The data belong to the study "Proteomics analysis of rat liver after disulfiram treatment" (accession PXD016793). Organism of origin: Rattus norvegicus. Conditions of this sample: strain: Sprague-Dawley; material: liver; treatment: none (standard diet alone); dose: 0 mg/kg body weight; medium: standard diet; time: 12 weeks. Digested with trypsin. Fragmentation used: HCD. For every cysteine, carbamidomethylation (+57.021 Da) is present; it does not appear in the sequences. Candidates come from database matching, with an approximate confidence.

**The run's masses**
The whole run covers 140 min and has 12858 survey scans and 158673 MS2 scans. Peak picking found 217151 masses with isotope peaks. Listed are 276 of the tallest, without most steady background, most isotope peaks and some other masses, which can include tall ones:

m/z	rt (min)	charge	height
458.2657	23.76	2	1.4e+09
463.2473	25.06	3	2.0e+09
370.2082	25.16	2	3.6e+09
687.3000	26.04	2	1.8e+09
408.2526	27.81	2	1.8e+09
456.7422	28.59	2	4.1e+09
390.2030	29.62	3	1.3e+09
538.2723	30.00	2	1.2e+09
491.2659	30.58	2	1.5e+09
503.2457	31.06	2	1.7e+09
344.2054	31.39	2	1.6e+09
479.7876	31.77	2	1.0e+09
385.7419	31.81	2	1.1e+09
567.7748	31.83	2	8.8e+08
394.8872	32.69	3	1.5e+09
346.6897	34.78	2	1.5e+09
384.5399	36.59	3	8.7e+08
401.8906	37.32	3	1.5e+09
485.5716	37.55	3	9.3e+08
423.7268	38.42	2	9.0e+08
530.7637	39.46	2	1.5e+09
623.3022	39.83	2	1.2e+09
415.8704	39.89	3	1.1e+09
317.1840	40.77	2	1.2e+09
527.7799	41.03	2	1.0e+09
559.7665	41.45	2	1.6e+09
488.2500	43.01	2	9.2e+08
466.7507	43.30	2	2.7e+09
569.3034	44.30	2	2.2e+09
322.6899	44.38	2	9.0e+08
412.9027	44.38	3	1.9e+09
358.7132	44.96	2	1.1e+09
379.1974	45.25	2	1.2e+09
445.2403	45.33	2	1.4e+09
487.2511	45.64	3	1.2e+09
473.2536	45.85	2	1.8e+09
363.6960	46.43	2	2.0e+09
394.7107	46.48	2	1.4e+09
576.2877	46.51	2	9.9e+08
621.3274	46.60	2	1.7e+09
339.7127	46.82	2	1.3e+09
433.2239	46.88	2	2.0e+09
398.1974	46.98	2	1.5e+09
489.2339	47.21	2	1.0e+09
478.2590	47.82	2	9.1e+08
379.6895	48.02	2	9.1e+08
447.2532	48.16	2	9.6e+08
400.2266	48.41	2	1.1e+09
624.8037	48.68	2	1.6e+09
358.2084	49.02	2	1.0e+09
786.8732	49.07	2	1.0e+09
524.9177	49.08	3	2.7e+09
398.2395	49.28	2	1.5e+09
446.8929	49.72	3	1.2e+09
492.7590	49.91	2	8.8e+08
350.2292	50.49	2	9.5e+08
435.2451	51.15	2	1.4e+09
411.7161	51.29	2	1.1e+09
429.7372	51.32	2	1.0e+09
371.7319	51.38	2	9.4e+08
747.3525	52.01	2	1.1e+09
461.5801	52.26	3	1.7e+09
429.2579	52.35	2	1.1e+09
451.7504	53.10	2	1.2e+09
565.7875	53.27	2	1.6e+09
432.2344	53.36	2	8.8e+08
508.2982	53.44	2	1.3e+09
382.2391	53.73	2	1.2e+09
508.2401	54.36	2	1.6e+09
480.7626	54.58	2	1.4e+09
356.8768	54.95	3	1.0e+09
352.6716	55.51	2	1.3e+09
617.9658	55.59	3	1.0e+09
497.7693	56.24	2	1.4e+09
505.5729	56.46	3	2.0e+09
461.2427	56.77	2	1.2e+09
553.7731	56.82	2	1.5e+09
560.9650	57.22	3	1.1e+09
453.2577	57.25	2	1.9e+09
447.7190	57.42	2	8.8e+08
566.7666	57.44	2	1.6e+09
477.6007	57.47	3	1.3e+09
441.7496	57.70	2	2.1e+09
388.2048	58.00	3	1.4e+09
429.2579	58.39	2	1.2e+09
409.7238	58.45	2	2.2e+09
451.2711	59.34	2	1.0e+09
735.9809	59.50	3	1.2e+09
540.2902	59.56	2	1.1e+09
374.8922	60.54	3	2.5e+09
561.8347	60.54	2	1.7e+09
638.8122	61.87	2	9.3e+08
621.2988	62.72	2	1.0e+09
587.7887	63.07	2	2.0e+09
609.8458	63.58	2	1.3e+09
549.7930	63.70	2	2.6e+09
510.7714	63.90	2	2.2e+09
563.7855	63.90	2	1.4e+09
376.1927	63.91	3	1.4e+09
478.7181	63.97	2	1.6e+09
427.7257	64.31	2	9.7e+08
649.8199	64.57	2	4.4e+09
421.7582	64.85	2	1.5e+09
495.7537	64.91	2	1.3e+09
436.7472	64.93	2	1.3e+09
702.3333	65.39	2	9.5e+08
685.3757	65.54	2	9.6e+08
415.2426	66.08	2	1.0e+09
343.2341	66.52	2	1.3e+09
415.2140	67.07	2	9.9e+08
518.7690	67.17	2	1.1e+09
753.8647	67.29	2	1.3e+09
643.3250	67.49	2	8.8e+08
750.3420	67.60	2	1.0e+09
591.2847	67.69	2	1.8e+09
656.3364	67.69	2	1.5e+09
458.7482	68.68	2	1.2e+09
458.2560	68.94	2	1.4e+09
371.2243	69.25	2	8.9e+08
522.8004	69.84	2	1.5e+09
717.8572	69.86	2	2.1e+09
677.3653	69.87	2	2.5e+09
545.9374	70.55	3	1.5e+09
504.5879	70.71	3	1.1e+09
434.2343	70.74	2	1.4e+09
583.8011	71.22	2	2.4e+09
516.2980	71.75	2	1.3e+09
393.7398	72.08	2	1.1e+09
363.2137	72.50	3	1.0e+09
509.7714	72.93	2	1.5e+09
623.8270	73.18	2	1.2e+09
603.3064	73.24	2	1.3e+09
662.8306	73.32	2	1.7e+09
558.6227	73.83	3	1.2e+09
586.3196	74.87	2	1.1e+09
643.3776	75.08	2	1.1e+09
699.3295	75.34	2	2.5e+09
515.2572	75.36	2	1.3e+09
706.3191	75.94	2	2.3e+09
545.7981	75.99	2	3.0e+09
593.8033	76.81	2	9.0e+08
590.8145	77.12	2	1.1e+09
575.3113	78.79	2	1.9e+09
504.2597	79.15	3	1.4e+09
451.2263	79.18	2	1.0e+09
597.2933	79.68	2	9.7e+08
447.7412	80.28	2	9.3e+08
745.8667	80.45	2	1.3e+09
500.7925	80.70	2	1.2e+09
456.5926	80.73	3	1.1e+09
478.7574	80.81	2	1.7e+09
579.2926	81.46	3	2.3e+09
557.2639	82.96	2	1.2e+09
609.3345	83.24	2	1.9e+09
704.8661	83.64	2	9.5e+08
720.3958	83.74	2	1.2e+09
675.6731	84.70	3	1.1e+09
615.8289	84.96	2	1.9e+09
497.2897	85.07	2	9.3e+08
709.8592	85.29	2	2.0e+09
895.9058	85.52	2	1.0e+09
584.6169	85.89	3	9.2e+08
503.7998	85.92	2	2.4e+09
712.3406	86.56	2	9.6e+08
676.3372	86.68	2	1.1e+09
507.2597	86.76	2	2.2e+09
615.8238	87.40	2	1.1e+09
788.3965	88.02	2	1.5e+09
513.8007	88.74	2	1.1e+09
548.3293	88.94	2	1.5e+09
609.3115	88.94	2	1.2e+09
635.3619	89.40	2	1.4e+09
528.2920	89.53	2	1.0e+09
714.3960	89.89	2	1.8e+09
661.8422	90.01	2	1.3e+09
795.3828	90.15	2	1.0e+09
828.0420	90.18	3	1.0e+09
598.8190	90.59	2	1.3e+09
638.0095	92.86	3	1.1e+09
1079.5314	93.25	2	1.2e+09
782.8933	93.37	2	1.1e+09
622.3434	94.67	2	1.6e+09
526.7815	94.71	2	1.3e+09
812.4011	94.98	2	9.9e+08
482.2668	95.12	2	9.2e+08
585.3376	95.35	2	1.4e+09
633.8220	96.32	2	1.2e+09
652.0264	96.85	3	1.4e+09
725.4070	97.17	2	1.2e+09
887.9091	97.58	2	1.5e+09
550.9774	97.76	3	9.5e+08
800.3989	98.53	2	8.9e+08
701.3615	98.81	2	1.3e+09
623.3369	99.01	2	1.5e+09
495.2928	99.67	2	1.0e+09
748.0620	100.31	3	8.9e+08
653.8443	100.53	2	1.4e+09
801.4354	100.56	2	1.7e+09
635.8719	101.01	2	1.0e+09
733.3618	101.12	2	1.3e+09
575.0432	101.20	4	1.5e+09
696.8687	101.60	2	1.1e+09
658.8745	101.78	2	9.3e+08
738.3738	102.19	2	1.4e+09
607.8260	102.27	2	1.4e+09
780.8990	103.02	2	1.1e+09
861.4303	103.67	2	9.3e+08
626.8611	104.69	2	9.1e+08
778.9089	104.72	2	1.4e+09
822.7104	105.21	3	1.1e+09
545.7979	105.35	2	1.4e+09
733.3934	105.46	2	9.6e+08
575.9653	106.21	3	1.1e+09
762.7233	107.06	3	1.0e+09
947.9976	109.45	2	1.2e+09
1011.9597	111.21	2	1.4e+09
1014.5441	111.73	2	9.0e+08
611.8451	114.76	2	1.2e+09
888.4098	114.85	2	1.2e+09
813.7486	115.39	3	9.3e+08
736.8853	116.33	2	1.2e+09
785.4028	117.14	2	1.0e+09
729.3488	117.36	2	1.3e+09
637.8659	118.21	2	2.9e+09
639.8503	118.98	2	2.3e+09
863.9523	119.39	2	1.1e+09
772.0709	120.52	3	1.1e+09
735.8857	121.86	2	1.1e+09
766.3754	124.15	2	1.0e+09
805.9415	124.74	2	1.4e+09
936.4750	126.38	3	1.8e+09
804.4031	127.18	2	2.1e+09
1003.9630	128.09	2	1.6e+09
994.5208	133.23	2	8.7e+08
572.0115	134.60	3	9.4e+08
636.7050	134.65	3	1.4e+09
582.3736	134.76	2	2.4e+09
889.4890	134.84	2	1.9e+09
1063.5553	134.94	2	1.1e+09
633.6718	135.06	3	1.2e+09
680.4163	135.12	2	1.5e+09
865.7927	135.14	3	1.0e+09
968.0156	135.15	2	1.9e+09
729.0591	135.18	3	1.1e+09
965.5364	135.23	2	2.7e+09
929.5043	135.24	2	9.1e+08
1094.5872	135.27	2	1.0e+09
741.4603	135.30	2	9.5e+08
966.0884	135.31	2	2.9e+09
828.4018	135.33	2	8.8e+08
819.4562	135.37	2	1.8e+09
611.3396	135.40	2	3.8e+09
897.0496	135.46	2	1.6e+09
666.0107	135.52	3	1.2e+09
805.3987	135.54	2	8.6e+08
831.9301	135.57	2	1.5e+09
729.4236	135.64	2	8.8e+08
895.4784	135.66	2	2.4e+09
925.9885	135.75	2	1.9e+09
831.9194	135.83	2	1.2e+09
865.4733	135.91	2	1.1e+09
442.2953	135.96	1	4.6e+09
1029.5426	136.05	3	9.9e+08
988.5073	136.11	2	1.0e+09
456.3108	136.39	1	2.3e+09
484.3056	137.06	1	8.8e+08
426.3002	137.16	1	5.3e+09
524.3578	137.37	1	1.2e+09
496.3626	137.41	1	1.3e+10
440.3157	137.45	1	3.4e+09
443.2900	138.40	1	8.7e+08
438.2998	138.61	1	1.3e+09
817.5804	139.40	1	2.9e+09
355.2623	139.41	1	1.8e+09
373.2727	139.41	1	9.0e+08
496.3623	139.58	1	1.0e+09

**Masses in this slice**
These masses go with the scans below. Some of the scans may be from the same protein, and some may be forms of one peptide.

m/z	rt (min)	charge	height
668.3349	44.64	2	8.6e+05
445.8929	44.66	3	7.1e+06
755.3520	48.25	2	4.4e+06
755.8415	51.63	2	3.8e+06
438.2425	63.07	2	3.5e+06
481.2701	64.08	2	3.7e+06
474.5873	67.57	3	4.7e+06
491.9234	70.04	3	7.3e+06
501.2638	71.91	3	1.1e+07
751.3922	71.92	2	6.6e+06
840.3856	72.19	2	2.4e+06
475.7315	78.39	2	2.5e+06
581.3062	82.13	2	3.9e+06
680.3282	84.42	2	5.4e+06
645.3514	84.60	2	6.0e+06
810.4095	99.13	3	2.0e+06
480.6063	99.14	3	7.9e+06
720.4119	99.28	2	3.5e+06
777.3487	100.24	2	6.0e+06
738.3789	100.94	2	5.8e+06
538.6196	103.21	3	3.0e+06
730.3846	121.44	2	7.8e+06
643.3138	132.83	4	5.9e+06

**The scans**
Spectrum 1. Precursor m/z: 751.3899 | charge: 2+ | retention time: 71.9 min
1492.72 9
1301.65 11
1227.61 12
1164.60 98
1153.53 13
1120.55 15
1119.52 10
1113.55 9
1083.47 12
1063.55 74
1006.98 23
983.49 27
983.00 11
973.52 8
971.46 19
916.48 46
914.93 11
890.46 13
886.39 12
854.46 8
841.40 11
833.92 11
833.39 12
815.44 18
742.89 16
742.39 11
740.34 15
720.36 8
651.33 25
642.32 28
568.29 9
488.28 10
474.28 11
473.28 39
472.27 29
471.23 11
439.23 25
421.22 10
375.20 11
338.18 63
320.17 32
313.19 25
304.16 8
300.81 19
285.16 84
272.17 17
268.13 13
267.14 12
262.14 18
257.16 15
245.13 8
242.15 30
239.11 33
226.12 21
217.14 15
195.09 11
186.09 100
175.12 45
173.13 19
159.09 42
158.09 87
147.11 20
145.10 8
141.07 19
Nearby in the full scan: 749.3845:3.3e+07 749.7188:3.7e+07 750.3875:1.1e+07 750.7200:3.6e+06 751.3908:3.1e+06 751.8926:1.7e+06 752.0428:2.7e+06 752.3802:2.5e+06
Candidates, best first:
1) SLHTFTNNVIAER: 0.99
Source protein: Cytochrome P450 4V2 (Cyp4v2, A2RRT9)
What each peak is:
y1-NH3	158.09
a2	173.13
y1	175.12
int(HT)	239.11
y2	304.16
b3-H2O	320.17
b3	338.18
y3	375.20
b4-H2O	421.22
b4	439.23
y4	488.28
b5-H2O	568.29
y11-H2O 2+	642.32
y11 2+	651.33
prec-H2O 2+	742.39
prec-NH3 2+	742.89
y7	815.44
y8	916.48
y9	1063.55
y10	1164.60
y11	1301.65

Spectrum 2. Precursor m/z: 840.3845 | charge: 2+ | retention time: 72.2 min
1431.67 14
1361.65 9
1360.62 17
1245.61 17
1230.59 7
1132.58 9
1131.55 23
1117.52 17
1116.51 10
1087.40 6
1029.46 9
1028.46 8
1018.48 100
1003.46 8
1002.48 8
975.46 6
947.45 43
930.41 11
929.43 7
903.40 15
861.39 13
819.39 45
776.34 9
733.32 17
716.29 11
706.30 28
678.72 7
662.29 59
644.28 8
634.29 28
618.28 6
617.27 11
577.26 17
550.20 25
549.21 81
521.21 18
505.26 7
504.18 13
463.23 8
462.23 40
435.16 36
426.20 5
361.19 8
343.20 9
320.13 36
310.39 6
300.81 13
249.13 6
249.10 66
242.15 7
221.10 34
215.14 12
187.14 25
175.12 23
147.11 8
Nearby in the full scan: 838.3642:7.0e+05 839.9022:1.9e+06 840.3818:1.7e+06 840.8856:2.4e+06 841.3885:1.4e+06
Candidates, best first:
1) (pyro)-QHADNIAQLEDTGER: 0.99
Source protein: Trim14 protein (Trim14, B2RYH2)
What each peak is:
y1	175.12
a2	221.10
int(QL)	242.15
b2	249.10
b3	320.13
y3	361.19
b4	435.16
y4	462.23
a5	521.21
b5	549.21
y5	577.26
a6	634.29
b6-H2O	644.28
b6	662.29
y6	706.30
b7-NH3	716.29
b7	733.32
y7	819.39
b8	861.39
y8-H2O	929.43
y8-NH3	930.41
y8	947.45
y9	1018.48
y10	1131.55
y11	1245.61
y12	1360.62
y13	1431.67

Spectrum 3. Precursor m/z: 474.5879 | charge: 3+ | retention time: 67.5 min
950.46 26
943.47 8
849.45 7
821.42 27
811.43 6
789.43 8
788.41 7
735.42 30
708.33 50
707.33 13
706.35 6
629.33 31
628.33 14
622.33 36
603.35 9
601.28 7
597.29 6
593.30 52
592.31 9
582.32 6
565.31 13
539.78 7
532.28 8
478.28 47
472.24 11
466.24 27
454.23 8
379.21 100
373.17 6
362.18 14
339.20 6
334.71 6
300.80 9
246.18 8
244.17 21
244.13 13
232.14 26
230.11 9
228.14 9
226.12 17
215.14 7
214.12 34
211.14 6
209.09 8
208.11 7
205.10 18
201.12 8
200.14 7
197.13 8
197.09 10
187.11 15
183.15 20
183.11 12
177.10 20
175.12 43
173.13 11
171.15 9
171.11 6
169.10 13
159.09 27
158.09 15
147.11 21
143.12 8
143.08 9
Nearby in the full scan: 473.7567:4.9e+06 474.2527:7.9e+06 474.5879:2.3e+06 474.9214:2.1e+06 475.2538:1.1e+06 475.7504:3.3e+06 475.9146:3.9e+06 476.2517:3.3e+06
Candidates, best first:
1) KVDKELDDVFGR isolated at M+1: 0.99
Source protein: Cytochrome P450 4V2 (Cyp4v2, A2RRT9)
What each peak is:
y1-NH3	158.09
y1	175.12
int(FG-CO)	177.10
int(FG)	205.10
b2-NH3	211.14
y2	232.14
int(DK)	244.13
y3-NH3	362.18
int(DKE)	373.17
y3	379.21
b8 2+	472.24
y4	478.28
y9 2+	539.78
b5-H2O	582.32
y5	593.30
y10 2+	597.29
y6	708.33
b7-NH3	811.43
y7	821.42
b8	943.47
y8	950.46

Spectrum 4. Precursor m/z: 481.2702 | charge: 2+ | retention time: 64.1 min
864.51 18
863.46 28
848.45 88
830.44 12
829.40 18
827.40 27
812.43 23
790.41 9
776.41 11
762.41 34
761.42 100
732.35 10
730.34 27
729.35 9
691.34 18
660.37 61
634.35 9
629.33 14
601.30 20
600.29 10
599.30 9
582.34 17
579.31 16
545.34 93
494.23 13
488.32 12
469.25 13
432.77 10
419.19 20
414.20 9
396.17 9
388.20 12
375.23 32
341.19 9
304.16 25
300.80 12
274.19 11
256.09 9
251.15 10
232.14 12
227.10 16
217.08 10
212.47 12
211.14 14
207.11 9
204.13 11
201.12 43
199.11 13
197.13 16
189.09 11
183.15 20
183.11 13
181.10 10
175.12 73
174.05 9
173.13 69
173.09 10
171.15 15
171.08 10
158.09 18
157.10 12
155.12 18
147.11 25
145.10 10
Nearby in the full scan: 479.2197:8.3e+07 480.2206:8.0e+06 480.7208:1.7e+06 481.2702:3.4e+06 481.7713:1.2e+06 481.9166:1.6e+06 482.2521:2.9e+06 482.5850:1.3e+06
Candidates, best first:
1) LSTDGLTVR: 0.99
Source protein: Trim14 protein (Trim14, B2RYH2)
What each peak is:
y1-NH3	158.09
int(ST-H2O)	171.08
a2	173.13
y1	175.12
b2-H2O	183.11
int(ST)	189.09
b2	201.12
int(TD)	217.08
y2	274.19
y3	375.23
y4	488.32
y5	545.34
y6	660.37
y7	761.42
y8-H2O	830.44
y8	848.45

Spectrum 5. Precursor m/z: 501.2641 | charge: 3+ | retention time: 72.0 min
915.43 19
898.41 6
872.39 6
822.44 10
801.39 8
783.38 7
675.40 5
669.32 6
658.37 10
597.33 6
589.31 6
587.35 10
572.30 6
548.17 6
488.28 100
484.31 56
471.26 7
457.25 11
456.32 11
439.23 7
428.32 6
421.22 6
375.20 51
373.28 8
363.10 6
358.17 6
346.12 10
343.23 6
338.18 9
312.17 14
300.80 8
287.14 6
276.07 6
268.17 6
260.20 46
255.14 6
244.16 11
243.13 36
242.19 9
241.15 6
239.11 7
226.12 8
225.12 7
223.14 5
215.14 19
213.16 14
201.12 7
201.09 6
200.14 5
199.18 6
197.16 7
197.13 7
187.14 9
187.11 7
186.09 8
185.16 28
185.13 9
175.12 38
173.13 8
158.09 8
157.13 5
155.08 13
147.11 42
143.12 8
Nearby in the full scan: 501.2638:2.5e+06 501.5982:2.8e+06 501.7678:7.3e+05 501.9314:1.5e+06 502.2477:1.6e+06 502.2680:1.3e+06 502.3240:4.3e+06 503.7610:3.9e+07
The same neutral mass as scan 1, at another charge and at about the same time. Recurring here: scan 1's b3, b4, y1, y3 and y4.
Candidates, best first:
1) SLHTFTNNVIAER: 0.99
Source protein: Cytochrome P450 4V2 (Cyp4v2, A2RRT9)
What each peak is:
y1-NH3	158.09
a2	173.13
y1	175.12
b2	201.12
y2-NH3	287.14
b3	338.18
y3-NH3	358.17
y3	375.20
b4-H2O	421.22
b4	439.23
y4-NH3	471.26
y4	488.28
y5	587.35
b7-H2O	783.38
b7	801.39
b8-NH3	898.41
b8	915.43

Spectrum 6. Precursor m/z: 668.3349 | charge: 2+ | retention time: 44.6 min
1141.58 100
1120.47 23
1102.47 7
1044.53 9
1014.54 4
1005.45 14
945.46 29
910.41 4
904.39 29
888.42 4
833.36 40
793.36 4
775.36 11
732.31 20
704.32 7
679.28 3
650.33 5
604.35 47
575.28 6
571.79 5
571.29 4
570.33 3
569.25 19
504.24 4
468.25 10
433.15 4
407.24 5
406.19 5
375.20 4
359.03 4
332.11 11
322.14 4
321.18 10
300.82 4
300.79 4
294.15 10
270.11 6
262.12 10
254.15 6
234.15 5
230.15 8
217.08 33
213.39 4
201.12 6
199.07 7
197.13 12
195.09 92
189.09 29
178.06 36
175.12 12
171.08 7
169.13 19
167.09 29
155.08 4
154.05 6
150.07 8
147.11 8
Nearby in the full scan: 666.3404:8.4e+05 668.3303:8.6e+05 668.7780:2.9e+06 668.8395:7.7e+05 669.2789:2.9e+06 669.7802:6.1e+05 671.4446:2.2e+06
Candidates, best first:
1) GHPVGLAEEEAAR: 0.99
Source protein: Trim14 protein (Trim14, B2RYH2)
What each peak is:
a2	167.09
y1	175.12
b2	195.09
int(PVG)	254.15
y11 2+	571.29
y11 2+ isotope	571.79
y5	575.28
y6	704.32
y7	775.36
y9	945.46
y10	1044.53
y11	1141.58
Likely co-fragmented peptide: SEDTATYYCAR, charge 2, m/z 668.78; its peaks: b2 217.08, b3 332.11, y3 406.19, b4 433.15, y4 569.25, y5 732.31, y6 833.36, y7 904.39, y8 1005.45, y9 1120.47

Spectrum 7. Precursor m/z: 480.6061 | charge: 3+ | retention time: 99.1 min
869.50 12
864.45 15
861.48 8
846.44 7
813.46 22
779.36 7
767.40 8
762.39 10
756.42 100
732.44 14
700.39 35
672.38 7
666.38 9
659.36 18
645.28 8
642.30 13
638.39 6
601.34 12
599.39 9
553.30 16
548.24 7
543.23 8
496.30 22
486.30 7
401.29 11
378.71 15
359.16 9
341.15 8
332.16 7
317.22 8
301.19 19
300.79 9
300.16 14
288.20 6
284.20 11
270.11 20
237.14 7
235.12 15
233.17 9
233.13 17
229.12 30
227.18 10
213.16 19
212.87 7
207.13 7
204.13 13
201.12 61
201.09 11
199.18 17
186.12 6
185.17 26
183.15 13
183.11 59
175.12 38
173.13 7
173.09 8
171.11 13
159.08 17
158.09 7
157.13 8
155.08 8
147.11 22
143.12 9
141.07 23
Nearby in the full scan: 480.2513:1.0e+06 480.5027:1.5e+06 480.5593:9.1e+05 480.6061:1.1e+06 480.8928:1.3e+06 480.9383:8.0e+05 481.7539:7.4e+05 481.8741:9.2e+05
Candidates, best first:
1) GTEAVIIPYALHR: 0.99
Source protein: Cytochrome P450 4V2 (Cyp4v2, A2RRT9)
What each peak is:
b2-H2O	141.07
y1-NH3	158.09
b2	159.08
y1	175.12
int(AVI)	284.20
int(EAV)	300.16
int(PYA)	332.16
b4-H2O	341.15
b4	359.16
y6 2+	378.71
y4	496.30
b6-H2O	553.30
y5	659.36
b7-H2O	666.38
y6	756.42
y7	869.50

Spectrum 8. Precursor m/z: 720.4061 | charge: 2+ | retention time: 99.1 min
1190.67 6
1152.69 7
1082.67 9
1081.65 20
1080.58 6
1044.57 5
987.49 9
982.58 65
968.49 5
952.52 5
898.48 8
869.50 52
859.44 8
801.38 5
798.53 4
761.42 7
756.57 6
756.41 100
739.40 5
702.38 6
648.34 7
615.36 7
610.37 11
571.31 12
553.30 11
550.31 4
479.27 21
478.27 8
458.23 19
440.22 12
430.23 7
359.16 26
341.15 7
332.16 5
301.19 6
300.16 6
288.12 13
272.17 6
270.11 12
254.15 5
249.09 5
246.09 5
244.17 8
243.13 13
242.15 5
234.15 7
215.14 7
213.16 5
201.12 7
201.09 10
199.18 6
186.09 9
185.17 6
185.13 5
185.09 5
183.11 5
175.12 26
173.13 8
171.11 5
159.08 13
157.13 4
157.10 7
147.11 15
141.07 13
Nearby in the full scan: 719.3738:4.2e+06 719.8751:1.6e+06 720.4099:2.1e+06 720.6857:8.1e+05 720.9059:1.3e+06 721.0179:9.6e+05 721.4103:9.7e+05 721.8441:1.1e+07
The same neutral mass as scan 7, at another charge and at about the same time. Recurring here: scan 7's b2, b4, y1, y6 and y7.
Candidates, best first:
1) GTEAVIIPYALHR: 0.99
Source protein: Cytochrome P450 4V2 (Cyp4v2, A2RRT9)
What each peak is:
b2-H2O	141.07
int(AL-CO)	157.13
b2	159.08
int(AV)	171.11
y1	175.12
int(AL)	185.13
int(VI-CO)	185.17
int(EA)	201.09
int(VI)	213.16
b3-H2O	270.11
b3	288.12
int(EAV)	300.16
int(PYA)	332.16
b4-H2O	341.15
b4	359.16
a5	430.23
b5-H2O	440.22
b5	458.23
y4-NH3	479.27
b6-H2O	553.30
b6	571.31
y6-NH3	739.40
y6	756.41
y7	869.50
y8	982.58
y9	1081.65
y10	1152.69

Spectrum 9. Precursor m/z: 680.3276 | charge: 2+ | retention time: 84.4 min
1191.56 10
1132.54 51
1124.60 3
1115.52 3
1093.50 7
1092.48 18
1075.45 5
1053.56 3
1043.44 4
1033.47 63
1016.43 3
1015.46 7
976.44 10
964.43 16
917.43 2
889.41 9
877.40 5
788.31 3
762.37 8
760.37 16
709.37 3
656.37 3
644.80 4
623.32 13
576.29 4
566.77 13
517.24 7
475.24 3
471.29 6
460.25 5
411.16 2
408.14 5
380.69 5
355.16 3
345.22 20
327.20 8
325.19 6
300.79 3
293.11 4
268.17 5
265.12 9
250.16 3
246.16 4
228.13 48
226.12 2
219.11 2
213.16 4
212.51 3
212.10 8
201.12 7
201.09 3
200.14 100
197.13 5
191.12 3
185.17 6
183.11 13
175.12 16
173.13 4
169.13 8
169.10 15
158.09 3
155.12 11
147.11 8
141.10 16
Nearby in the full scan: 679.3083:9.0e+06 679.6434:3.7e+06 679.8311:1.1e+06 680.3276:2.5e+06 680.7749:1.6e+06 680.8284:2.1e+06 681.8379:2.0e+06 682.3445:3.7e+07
Candidates, best first:
1) APVQSDWTGGWR: 0.99
Source protein: Trim14 protein (Trim14, B2RYH2)
What each peak is:
a2	141.10
y1-NH3	158.09
b2	169.10
y1	175.12
b3-H2O	250.16
b3	268.17
y4	475.24
y5	576.29
y11 2+	644.80
y6	762.37
y7	877.40
y8	964.43
y9-NH3	1075.45
y9	1092.48
y10	1191.56

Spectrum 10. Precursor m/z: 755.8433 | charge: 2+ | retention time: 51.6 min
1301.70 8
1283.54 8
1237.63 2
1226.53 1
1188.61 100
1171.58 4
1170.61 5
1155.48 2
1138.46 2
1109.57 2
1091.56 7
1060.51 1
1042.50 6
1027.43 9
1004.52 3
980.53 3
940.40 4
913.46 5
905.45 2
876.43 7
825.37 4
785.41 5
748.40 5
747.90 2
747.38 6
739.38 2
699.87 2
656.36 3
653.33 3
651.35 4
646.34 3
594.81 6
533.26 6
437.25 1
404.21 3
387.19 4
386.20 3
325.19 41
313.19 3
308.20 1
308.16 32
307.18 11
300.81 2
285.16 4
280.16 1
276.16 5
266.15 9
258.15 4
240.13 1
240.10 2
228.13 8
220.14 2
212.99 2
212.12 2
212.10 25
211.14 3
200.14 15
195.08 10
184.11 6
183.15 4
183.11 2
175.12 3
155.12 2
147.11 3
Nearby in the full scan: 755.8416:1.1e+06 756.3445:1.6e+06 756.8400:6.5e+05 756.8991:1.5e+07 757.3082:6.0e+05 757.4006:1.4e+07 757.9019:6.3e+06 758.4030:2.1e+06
Candidates, best first:
1) NIGAQSN(deam)GDSEYVR: 0.90
Source protein: Cytochrome P450 4V2 (Cyp4v2, A2RRT9)
What each peak is:
y1	175.12
a2	200.14
b2	228.13
b3	285.16
y3	437.25
y5	653.33
y7	825.37
y8	940.40
y9	1027.43
y10-NH3	1138.46
y10	1155.48
y11	1226.53
y12	1283.54

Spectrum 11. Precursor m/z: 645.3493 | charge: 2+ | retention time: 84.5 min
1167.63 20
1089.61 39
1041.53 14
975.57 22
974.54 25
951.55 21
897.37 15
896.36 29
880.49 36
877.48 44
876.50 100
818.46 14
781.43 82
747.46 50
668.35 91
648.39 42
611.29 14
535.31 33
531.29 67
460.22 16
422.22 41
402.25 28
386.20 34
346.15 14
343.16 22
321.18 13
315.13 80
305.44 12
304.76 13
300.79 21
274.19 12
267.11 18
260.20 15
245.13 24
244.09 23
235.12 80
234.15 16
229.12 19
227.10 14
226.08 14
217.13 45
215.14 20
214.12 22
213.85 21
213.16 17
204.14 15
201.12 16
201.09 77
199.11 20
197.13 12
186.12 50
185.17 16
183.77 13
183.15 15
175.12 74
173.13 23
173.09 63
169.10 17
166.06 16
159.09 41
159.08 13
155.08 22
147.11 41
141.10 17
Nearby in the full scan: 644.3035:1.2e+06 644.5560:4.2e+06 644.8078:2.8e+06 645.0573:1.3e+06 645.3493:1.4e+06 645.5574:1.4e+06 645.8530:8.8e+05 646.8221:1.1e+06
Candidates, best first:
1) AENVEVILTSSK: 0.99
Source protein: Cytochrome P450 4V2 (Cyp4v2, A2RRT9)
What each peak is:
y1	147.11
a2	173.09
b2	201.09
y2	234.15
b3	315.13
y3	321.18
int(ENV)	343.16
y4	422.22
y5	535.31
y6	648.39
y7	747.46
y8	876.50
y9	975.57
y10	1089.61
Likely co-fragmented peptide: HPEM(ox)ADQAHMPFTNAVIHEVQR, charge 4, m/z 644.31; its peaks: y1 175.12, b2 235.12, y3 402.25, y4 531.29, y5 668.35, y6 781.43, b8 896.36

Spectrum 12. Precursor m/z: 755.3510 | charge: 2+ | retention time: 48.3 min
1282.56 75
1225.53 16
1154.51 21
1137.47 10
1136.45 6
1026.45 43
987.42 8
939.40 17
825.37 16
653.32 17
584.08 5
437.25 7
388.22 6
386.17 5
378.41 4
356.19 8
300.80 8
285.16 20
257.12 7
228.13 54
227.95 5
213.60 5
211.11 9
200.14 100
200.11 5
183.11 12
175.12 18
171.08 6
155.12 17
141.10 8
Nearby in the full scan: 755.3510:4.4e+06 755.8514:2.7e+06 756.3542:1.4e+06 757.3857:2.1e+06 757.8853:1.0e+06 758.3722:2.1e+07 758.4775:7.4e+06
Against scan 10, this peptide measures about 0.98 Da lighter. Shared peaks include that scan's b2, b3, y1, y3, y5 and y7. Shifted by that mass: that scan's y8 to 939.40, y9 to 1026.45, y10 to 1154.51, y11 to 1225.53, y12 to 1282.56.
Candidates, best first:
1) NIGAQSNGDSEYVR: 0.99
Source protein: Cytochrome P450 4V2 (Cyp4v2, A2RRT9)
What each peak is:
y1	175.12
a2	200.14
b2-NH3	211.11
b2	228.13
int(GAQ)	257.12
b3	285.16
b4	356.19
y3	437.25
y5	653.32
y7	825.37
y8	939.40
y9	1026.45
y10-NH3	1137.47
y10	1154.51
y11	1225.53
y12	1282.56

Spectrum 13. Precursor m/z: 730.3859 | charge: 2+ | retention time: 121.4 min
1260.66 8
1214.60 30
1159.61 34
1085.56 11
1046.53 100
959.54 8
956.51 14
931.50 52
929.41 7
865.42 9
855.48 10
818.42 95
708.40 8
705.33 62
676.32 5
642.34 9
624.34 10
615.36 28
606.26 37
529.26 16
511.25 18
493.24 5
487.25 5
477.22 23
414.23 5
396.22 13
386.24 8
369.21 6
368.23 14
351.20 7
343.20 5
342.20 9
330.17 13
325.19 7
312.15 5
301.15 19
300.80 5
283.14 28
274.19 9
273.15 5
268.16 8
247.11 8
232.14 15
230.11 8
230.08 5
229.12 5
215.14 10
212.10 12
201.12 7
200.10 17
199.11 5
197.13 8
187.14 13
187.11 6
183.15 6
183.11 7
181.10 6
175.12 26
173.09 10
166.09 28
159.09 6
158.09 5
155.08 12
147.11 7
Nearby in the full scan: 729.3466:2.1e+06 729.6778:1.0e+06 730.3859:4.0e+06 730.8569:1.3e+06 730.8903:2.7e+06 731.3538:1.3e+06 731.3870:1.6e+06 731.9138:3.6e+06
Candidates, best first:
1) AGATLDILVENMGR: 0.99
Source protein: Beta-galactosidase (Glb1, A6I3N5)
What each peak is:
int(AT-H2O)	155.08
y1-NH3	158.09
int(AT)	173.09
y1	175.12
int(TL-CO)	187.14
int(TL-H2O)	197.13
b3	200.10
int(LD-CO)	201.12
int(GAT-H2O)	212.10
int(TL)	215.14
int(LD)	229.12
int(GAT)	230.11
y2	232.14
a4	273.15
b4-H2O	283.14
b4	301.15
int(TLD-H2O)	312.15
int(TLD)	330.17
int(LDI)	342.20
int(GATL)	343.20
a5	386.24
b5-H2O	396.22
b5	414.23
y4	477.22
b6-H2O	511.25
b6	529.26
y5	606.26
b7-H2O	624.34
b7	642.34
y6	705.33
y7	818.42
y8	931.50
y9	1046.53
y10	1159.61
y11	1260.66
Likely co-fragmented peptide: VM(ox)EETFSYLLGR, charge 2, m/z 730.86; its peaks: b2 247.11, y6 708.40, y8 956.51, y9 1085.56, y10 1214.60

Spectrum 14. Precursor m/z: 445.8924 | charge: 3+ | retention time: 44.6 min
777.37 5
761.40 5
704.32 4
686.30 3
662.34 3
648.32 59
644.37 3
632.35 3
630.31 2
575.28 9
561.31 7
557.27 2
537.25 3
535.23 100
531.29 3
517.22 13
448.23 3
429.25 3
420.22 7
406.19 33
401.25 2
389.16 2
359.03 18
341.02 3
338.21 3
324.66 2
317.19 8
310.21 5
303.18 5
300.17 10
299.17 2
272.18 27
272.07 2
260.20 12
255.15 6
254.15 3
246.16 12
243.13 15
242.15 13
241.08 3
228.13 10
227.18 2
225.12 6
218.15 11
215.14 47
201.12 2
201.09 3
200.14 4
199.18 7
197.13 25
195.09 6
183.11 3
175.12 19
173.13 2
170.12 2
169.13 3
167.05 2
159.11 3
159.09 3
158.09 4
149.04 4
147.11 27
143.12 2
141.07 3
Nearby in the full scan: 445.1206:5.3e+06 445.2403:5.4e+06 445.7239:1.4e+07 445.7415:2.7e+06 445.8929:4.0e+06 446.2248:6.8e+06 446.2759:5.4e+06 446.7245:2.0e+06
Same neutral mass as scan 6, at another charge and at about the same time. Recurring here: scan 6's b2, y1, y5 and y6.
Candidates, best first:
1) GHPVGLAEEEAAR: 0.99
Source protein: Trim14 protein (Trim14, B2RYH2)
What each peak is:
y1-NH3	158.09
y1	175.12
b2	195.09
y2	246.16
y3-NH3	300.17
y3	317.19
b5	448.23
y5-H2O	557.27
b6	561.31
y5	575.28
b7	632.35
y6-H2O	686.30
y6	704.32
b8	761.40

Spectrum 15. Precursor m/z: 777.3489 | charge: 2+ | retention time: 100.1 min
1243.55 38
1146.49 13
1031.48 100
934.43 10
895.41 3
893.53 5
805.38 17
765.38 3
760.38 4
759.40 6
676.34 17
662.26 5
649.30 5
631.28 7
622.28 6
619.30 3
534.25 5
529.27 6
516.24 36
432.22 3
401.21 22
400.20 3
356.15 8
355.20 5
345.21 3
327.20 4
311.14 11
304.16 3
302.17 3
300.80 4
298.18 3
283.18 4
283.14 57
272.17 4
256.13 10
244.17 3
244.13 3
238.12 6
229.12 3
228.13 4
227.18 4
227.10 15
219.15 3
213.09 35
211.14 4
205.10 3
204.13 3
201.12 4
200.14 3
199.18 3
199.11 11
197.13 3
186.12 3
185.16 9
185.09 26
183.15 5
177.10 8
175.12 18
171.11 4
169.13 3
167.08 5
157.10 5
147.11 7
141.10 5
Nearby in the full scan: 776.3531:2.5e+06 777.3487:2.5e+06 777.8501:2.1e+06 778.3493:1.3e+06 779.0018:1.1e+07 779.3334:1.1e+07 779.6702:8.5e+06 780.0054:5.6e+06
Candidates, best first:
1) YFPDPEEFQPER: 0.99
Source protein: Cytochrome P450 4V2 (Cyp4v2, A2RRT9)
What each peak is:
y1	175.12
int(PD-CO)	185.09
int(PE-CO)	199.11
int(PD)	213.09
int(PE)	227.10
a2	283.14
y2	304.16
b2	311.14
int(PEE)	356.15
y3	401.21
y8 2+	516.24
y4	529.27
y10 2+	622.28
y5	676.34
y6	805.38
y7	934.43
y8	1031.48
y10	1243.55

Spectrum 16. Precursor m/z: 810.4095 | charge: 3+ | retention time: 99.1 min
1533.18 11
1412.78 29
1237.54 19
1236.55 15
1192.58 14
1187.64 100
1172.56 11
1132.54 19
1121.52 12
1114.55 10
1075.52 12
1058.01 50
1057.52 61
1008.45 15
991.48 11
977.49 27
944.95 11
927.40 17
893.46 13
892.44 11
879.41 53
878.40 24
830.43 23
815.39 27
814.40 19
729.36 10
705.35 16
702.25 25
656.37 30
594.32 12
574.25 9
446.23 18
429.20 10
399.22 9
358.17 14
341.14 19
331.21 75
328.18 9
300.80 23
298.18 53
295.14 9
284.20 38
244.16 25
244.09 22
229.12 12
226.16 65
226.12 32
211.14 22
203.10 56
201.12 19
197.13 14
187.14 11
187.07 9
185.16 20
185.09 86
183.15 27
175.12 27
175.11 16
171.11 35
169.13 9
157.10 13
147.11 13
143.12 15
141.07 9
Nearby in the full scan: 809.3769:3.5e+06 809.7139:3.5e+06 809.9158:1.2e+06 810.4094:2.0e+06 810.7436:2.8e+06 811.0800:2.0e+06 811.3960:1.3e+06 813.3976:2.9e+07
Candidates, best first:
1) TTLPQDCSNPKPIFSSPIN(deam)GVR: 0.99
Source protein: Beta-galactosidase (Glb1, A6I3N5)
What each peak is:
int(GV)	157.10
a2	175.11
y1	175.12
int(LP-CO)	183.15
b2-H2O	185.09
int(IN(deam)-CO)	201.12
b2	203.10
int(LP)	211.14
int(PQ)	226.12
int(PK)	226.16
int(IN(deam))	229.12
int(QD)	244.09
b3-H2O	298.18
y3	331.21
int(PQD)	341.14
y4-NH3	429.20
y4	446.23
y11 2+	594.32
y6	656.37
int(PQDCSN)	702.25
y19 3+	705.35
y8	830.43
y17 2+	944.95
y9	977.49
y19 2+	1057.52
y11	1187.64
y13	1412.78

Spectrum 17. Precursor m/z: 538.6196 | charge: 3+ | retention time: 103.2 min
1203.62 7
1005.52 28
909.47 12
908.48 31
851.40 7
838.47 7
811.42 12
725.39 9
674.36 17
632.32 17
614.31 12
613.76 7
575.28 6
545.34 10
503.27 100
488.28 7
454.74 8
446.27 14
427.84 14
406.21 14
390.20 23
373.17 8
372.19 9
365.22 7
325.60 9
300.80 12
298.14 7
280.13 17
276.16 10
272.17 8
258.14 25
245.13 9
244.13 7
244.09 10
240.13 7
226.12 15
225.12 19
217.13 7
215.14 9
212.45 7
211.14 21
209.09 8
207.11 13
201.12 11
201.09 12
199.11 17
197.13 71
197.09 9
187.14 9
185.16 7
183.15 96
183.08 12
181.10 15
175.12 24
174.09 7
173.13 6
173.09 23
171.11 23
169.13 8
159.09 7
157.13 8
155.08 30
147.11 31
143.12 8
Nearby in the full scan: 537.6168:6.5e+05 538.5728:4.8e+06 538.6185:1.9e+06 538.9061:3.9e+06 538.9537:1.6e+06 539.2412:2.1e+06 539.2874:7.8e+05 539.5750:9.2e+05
Candidates, best first:
1) EAPIPTPPHWLAER: 0.99
Source protein: Threonine--tRNA ligase, mitochondrial (Tars2, Q68FW7)
What each peak is:
imm. W	159.09
a2	173.09
a2 isotope	174.09
y1	175.12
b2-H2O	183.08
b2	201.09
b3-H2O	280.13
b3	298.14
y6 2+	406.21
y7 2+	454.74
y4	488.28
y8 2+	503.27
y5	674.36
y6	811.42
y7	908.48
y8	1005.52
y10	1203.62

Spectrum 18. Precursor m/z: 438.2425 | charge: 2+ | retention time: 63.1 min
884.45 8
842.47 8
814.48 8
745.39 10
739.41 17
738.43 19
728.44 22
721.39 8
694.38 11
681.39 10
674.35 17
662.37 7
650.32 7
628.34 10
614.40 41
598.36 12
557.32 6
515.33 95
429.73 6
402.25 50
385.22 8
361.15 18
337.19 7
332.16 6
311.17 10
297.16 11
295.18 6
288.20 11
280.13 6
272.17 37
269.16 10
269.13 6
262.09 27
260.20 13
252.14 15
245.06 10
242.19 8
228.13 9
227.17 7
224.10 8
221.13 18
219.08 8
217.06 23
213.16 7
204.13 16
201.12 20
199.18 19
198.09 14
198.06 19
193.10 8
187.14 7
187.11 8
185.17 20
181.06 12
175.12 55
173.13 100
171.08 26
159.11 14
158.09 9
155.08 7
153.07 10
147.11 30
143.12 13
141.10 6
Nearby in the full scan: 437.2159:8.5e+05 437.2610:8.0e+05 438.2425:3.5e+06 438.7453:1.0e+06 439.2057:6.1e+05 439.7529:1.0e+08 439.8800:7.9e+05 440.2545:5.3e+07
Candidates, best first:
1) M(ox)NVLNIR: 0.99
Source protein: Beta-galactosidase (Glb1, A6I3N5)
What each peak is:
y1-NH3	158.09
y1	175.12
b2-CH4SO	198.09
b2-NH3	245.06
b2	262.09
y2	288.20
b3-CH4SO	297.16
b3	361.15
y3-NH3	385.22
y3	402.25
prec-NH3 2+	429.73
y4	515.33
y5	614.40
y6	728.44

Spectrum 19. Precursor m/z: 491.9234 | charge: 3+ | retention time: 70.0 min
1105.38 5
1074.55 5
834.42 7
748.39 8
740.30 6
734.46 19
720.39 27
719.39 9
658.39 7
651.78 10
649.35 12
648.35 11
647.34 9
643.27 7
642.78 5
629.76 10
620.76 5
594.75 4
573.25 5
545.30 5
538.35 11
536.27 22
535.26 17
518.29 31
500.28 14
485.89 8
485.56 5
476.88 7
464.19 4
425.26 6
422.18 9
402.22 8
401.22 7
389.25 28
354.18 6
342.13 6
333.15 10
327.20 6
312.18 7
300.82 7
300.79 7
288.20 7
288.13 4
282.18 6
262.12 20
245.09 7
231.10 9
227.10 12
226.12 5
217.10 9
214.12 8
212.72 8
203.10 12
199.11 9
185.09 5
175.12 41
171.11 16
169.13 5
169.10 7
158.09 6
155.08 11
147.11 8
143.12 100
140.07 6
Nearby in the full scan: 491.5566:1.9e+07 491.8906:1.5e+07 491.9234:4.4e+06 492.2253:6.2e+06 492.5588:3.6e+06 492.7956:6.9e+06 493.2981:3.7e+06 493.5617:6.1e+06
Candidates, best first:
1) GPAGAPECPVLIHR: 0.90
Source protein: Threonine--tRNA ligase, mitochondrial (Tars2, Q68FW7)
What each peak is:
b2	155.08
y1-NH3	158.09
y1	175.12
b3	226.12
y2	312.18
b5	354.18
y3	425.26
y4	538.35
y6	734.46
b8	740.30
Likely co-fragmented peptide: FNAILCSR, charge 2, m/z 490.75; its peaks: b2 262.12, b3 333.15, y3 422.18, y4 535.26, y5 648.35, y6 719.39

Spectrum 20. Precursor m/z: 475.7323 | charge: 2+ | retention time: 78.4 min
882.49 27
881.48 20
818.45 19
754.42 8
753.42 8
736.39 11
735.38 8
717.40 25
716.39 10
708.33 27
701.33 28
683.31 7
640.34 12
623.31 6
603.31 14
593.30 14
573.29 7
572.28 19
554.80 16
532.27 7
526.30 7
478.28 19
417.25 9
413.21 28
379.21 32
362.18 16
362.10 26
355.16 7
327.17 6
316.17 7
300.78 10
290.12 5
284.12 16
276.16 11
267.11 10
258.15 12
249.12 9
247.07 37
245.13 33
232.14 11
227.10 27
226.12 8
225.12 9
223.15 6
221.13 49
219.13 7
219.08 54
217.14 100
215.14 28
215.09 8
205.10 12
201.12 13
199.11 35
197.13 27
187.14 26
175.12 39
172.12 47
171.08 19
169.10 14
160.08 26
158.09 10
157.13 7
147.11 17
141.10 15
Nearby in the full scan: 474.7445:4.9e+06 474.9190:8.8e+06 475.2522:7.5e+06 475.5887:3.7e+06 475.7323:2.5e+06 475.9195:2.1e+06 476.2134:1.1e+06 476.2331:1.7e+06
Candidates, best first:
1) ELDDVFGR: 0.95
Source protein: Cytochrome P450 4V2 (Cyp4v2, A2RRT9)
What each peak is:
y1-NH3	158.09
y1	175.12
a2	215.14
b2-H2O	225.12
y2	232.14
y3-NH3	362.18
y3	379.21
y4	478.28
y5	593.30
y6	708.33
Likely co-fragmented peptide: MLAPEGALNIHEK, charge 3, m/z 474.92; its peaks: y1 147.11, b2 245.13, y2 276.16, b3 316.17, y3 413.21, y4 526.30, y5 640.34, y8 881.48

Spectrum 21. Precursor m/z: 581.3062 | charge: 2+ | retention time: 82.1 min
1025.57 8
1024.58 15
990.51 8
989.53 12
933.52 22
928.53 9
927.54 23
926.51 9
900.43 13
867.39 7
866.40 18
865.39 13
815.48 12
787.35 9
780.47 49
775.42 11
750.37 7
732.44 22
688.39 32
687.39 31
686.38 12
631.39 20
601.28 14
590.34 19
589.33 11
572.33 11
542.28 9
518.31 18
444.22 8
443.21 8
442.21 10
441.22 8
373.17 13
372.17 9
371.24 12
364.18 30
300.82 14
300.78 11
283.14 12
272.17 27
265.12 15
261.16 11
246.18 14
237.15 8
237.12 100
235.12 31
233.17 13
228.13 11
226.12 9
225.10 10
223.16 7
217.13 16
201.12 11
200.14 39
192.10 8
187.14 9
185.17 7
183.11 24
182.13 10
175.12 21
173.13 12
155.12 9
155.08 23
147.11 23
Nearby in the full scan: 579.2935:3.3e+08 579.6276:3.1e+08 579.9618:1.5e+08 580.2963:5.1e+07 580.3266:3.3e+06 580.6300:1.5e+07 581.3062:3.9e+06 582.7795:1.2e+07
Candidates, best first:
1) GPQM(ox)TLFVPR: 0.99
Source protein: Beta-galactosidase (Glb1, A6I3N5)
What each peak is:
b2	155.08
y1	175.12
y2	272.17
b3	283.14
y3	371.24
y4	518.31
y5	631.39
y6	732.44
y7-CH4SO	815.48
y8-H2O	989.53
y8-NH3	990.51

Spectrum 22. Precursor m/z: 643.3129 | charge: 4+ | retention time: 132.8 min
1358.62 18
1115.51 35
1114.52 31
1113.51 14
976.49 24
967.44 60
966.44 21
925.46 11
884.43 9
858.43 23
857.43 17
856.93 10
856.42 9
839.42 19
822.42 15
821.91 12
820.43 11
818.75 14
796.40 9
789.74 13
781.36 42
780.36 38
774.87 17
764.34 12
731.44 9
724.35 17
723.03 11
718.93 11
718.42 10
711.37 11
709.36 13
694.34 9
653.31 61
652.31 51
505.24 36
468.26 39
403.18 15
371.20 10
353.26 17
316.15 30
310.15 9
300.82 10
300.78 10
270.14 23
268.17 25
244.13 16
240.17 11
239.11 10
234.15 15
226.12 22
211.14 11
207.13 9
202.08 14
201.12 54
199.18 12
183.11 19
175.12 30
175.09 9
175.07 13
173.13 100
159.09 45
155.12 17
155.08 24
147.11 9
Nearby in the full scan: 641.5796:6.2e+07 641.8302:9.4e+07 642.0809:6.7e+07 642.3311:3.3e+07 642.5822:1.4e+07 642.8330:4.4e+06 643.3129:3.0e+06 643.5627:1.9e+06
Candidates, best first:
1) GPLINSEFYTGWLDHWGQPHSK isolated at M+1: 0.99
Source protein: Beta-galactosidase (Glb1, A6I3N5)
What each peak is:
y1	147.11
b2	155.08
imm. W	159.09
y4-NH3 2+	226.12
y2	234.15
a3	240.17
b3	268.17
y3	371.20
y4	468.26
b7-NH3	694.34
b7	711.37
y12 2+	724.35
y13 2+	774.87
y7	839.42
b8	858.43
y8	976.49

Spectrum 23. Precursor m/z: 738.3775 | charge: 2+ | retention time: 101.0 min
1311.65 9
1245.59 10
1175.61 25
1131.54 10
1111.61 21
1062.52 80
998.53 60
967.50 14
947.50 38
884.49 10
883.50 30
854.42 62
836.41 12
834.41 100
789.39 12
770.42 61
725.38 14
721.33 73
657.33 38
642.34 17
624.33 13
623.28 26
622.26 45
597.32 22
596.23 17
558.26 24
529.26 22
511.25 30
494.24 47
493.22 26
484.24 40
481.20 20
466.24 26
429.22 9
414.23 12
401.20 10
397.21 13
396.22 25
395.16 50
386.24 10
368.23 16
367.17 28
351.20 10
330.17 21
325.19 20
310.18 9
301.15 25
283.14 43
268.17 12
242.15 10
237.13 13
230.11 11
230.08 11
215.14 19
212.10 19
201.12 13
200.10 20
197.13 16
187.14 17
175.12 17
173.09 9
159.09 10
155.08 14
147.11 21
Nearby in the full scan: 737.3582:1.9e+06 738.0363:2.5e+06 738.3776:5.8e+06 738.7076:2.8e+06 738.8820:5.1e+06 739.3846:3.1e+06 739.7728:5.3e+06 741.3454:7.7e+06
Compared with scan 13, the neutral mass is about 15.98 Da heavier. Recurring here: that scan's b3, b4, b5, b6, b7 and y1. Moved by the same mass: that scan's y5 to 622.26, y6 to 721.33, y7 to 834.41, y8 to 947.50, y9 to 1062.52.
Candidates, best first:
1) AGATLDILVENM(ox)GR: 0.99
Source protein: Beta-galactosidase (Glb1, A6I3N5)
What each peak is:
y1	175.12
b3	200.10
int(GAT-H2O)	212.10
int(GAT)	230.11
b4-H2O	283.14
b4	301.15
int(TLD)	330.17
a5	386.24
b5-H2O	396.22
int(ATLD)	401.20
b5	414.23
y4-CH4SO	429.22
y4	493.22
b6-H2O	511.25
b6	529.26
y5-CH4SO	558.26
y5	622.26
b7-H2O	624.33
b7	642.34
y6-CH4SO	657.33
y6	721.33
y7-CH4SO	770.42
y7	834.41
y8-CH4SO	883.50
y8	947.50
y9-CH4SO	998.53
y9	1062.52
y10-CH4SO	1111.61
y10	1175.61

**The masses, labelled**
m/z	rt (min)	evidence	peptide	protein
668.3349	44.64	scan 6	GHPVGLAEEEAAR	Trim14
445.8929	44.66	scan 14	GHPVGLAEEEAAR	Trim14
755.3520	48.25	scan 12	NIGAQSNGDSEYVR	Cyp4v2
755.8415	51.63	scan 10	NIGAQSN(deam)GDSEYVR	Cyp4v2
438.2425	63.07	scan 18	M(ox)NVLNIR	Glb1
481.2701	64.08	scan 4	LSTDGLTVR	Trim14
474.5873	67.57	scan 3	KVDKELDDVFGR isolated at M+1	Cyp4v2
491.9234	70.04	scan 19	GPAGAPECPVLIHR	Tars2
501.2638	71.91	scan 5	SLHTFTNNVIAER	Cyp4v2
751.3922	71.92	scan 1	SLHTFTNNVIAER	Cyp4v2
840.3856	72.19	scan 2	(pyro)-QHADNIAQLEDTGER	Trim14
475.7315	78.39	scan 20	ELDDVFGR	Cyp4v2
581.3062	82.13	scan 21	GPQM(ox)TLFVPR	Glb1
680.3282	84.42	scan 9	APVQSDWTGGWR	Trim14
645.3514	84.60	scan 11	AENVEVILTSSK	Cyp4v2
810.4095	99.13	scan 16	TTLPQDCSNPKPIFSSPIN(deam)GVR	Glb1
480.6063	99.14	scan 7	GTEAVIIPYALHR	Cyp4v2
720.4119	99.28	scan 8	GTEAVIIPYALHR	Cyp4v2
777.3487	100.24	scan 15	YFPDPEEFQPER	Cyp4v2
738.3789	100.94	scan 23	AGATLDILVENM(ox)GR	Glb1
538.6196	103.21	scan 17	EAPIPTPPHWLAER	Tars2
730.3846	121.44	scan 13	AGATLDILVENMGR	Glb1
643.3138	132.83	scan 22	GPLINSEFYTGWLDHWGQPHSK isolated at M+1	Glb1

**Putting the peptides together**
- Scans 1, 3, 5, 7, 8, 10, 11, 12, 15 and 20: 7 peptides of Cytochrome P450 4V2 (Cyp4v2, A2RRT9). These scans cover residues 105-116, 208-221, 260-272, 354-365, 416-428 and 432-443 of its 525 residues.
- Scans 2, 4, 6, 9 and 14: 4 peptides of Trim14 protein (Trim14, B2RYH2). These scans cover residues 10-21, 53-65, 83-97 and 280-288 of its 440 residues.
- Scans 13, 16, 18, 21, 22 and 23: 5 peptides of Beta-galactosidase (Glb1, A6I3N5). These scans cover residues 263-284, 421-442, 462-468, 471-484 and 598-607 of its 647 residues.
- Scans 17 and 19: 2 peptides of Threonine--tRNA ligase, mitochondrial (Tars2, Q68FW7). These scans cover residues 27-40 and 578-591 of its 723 residues.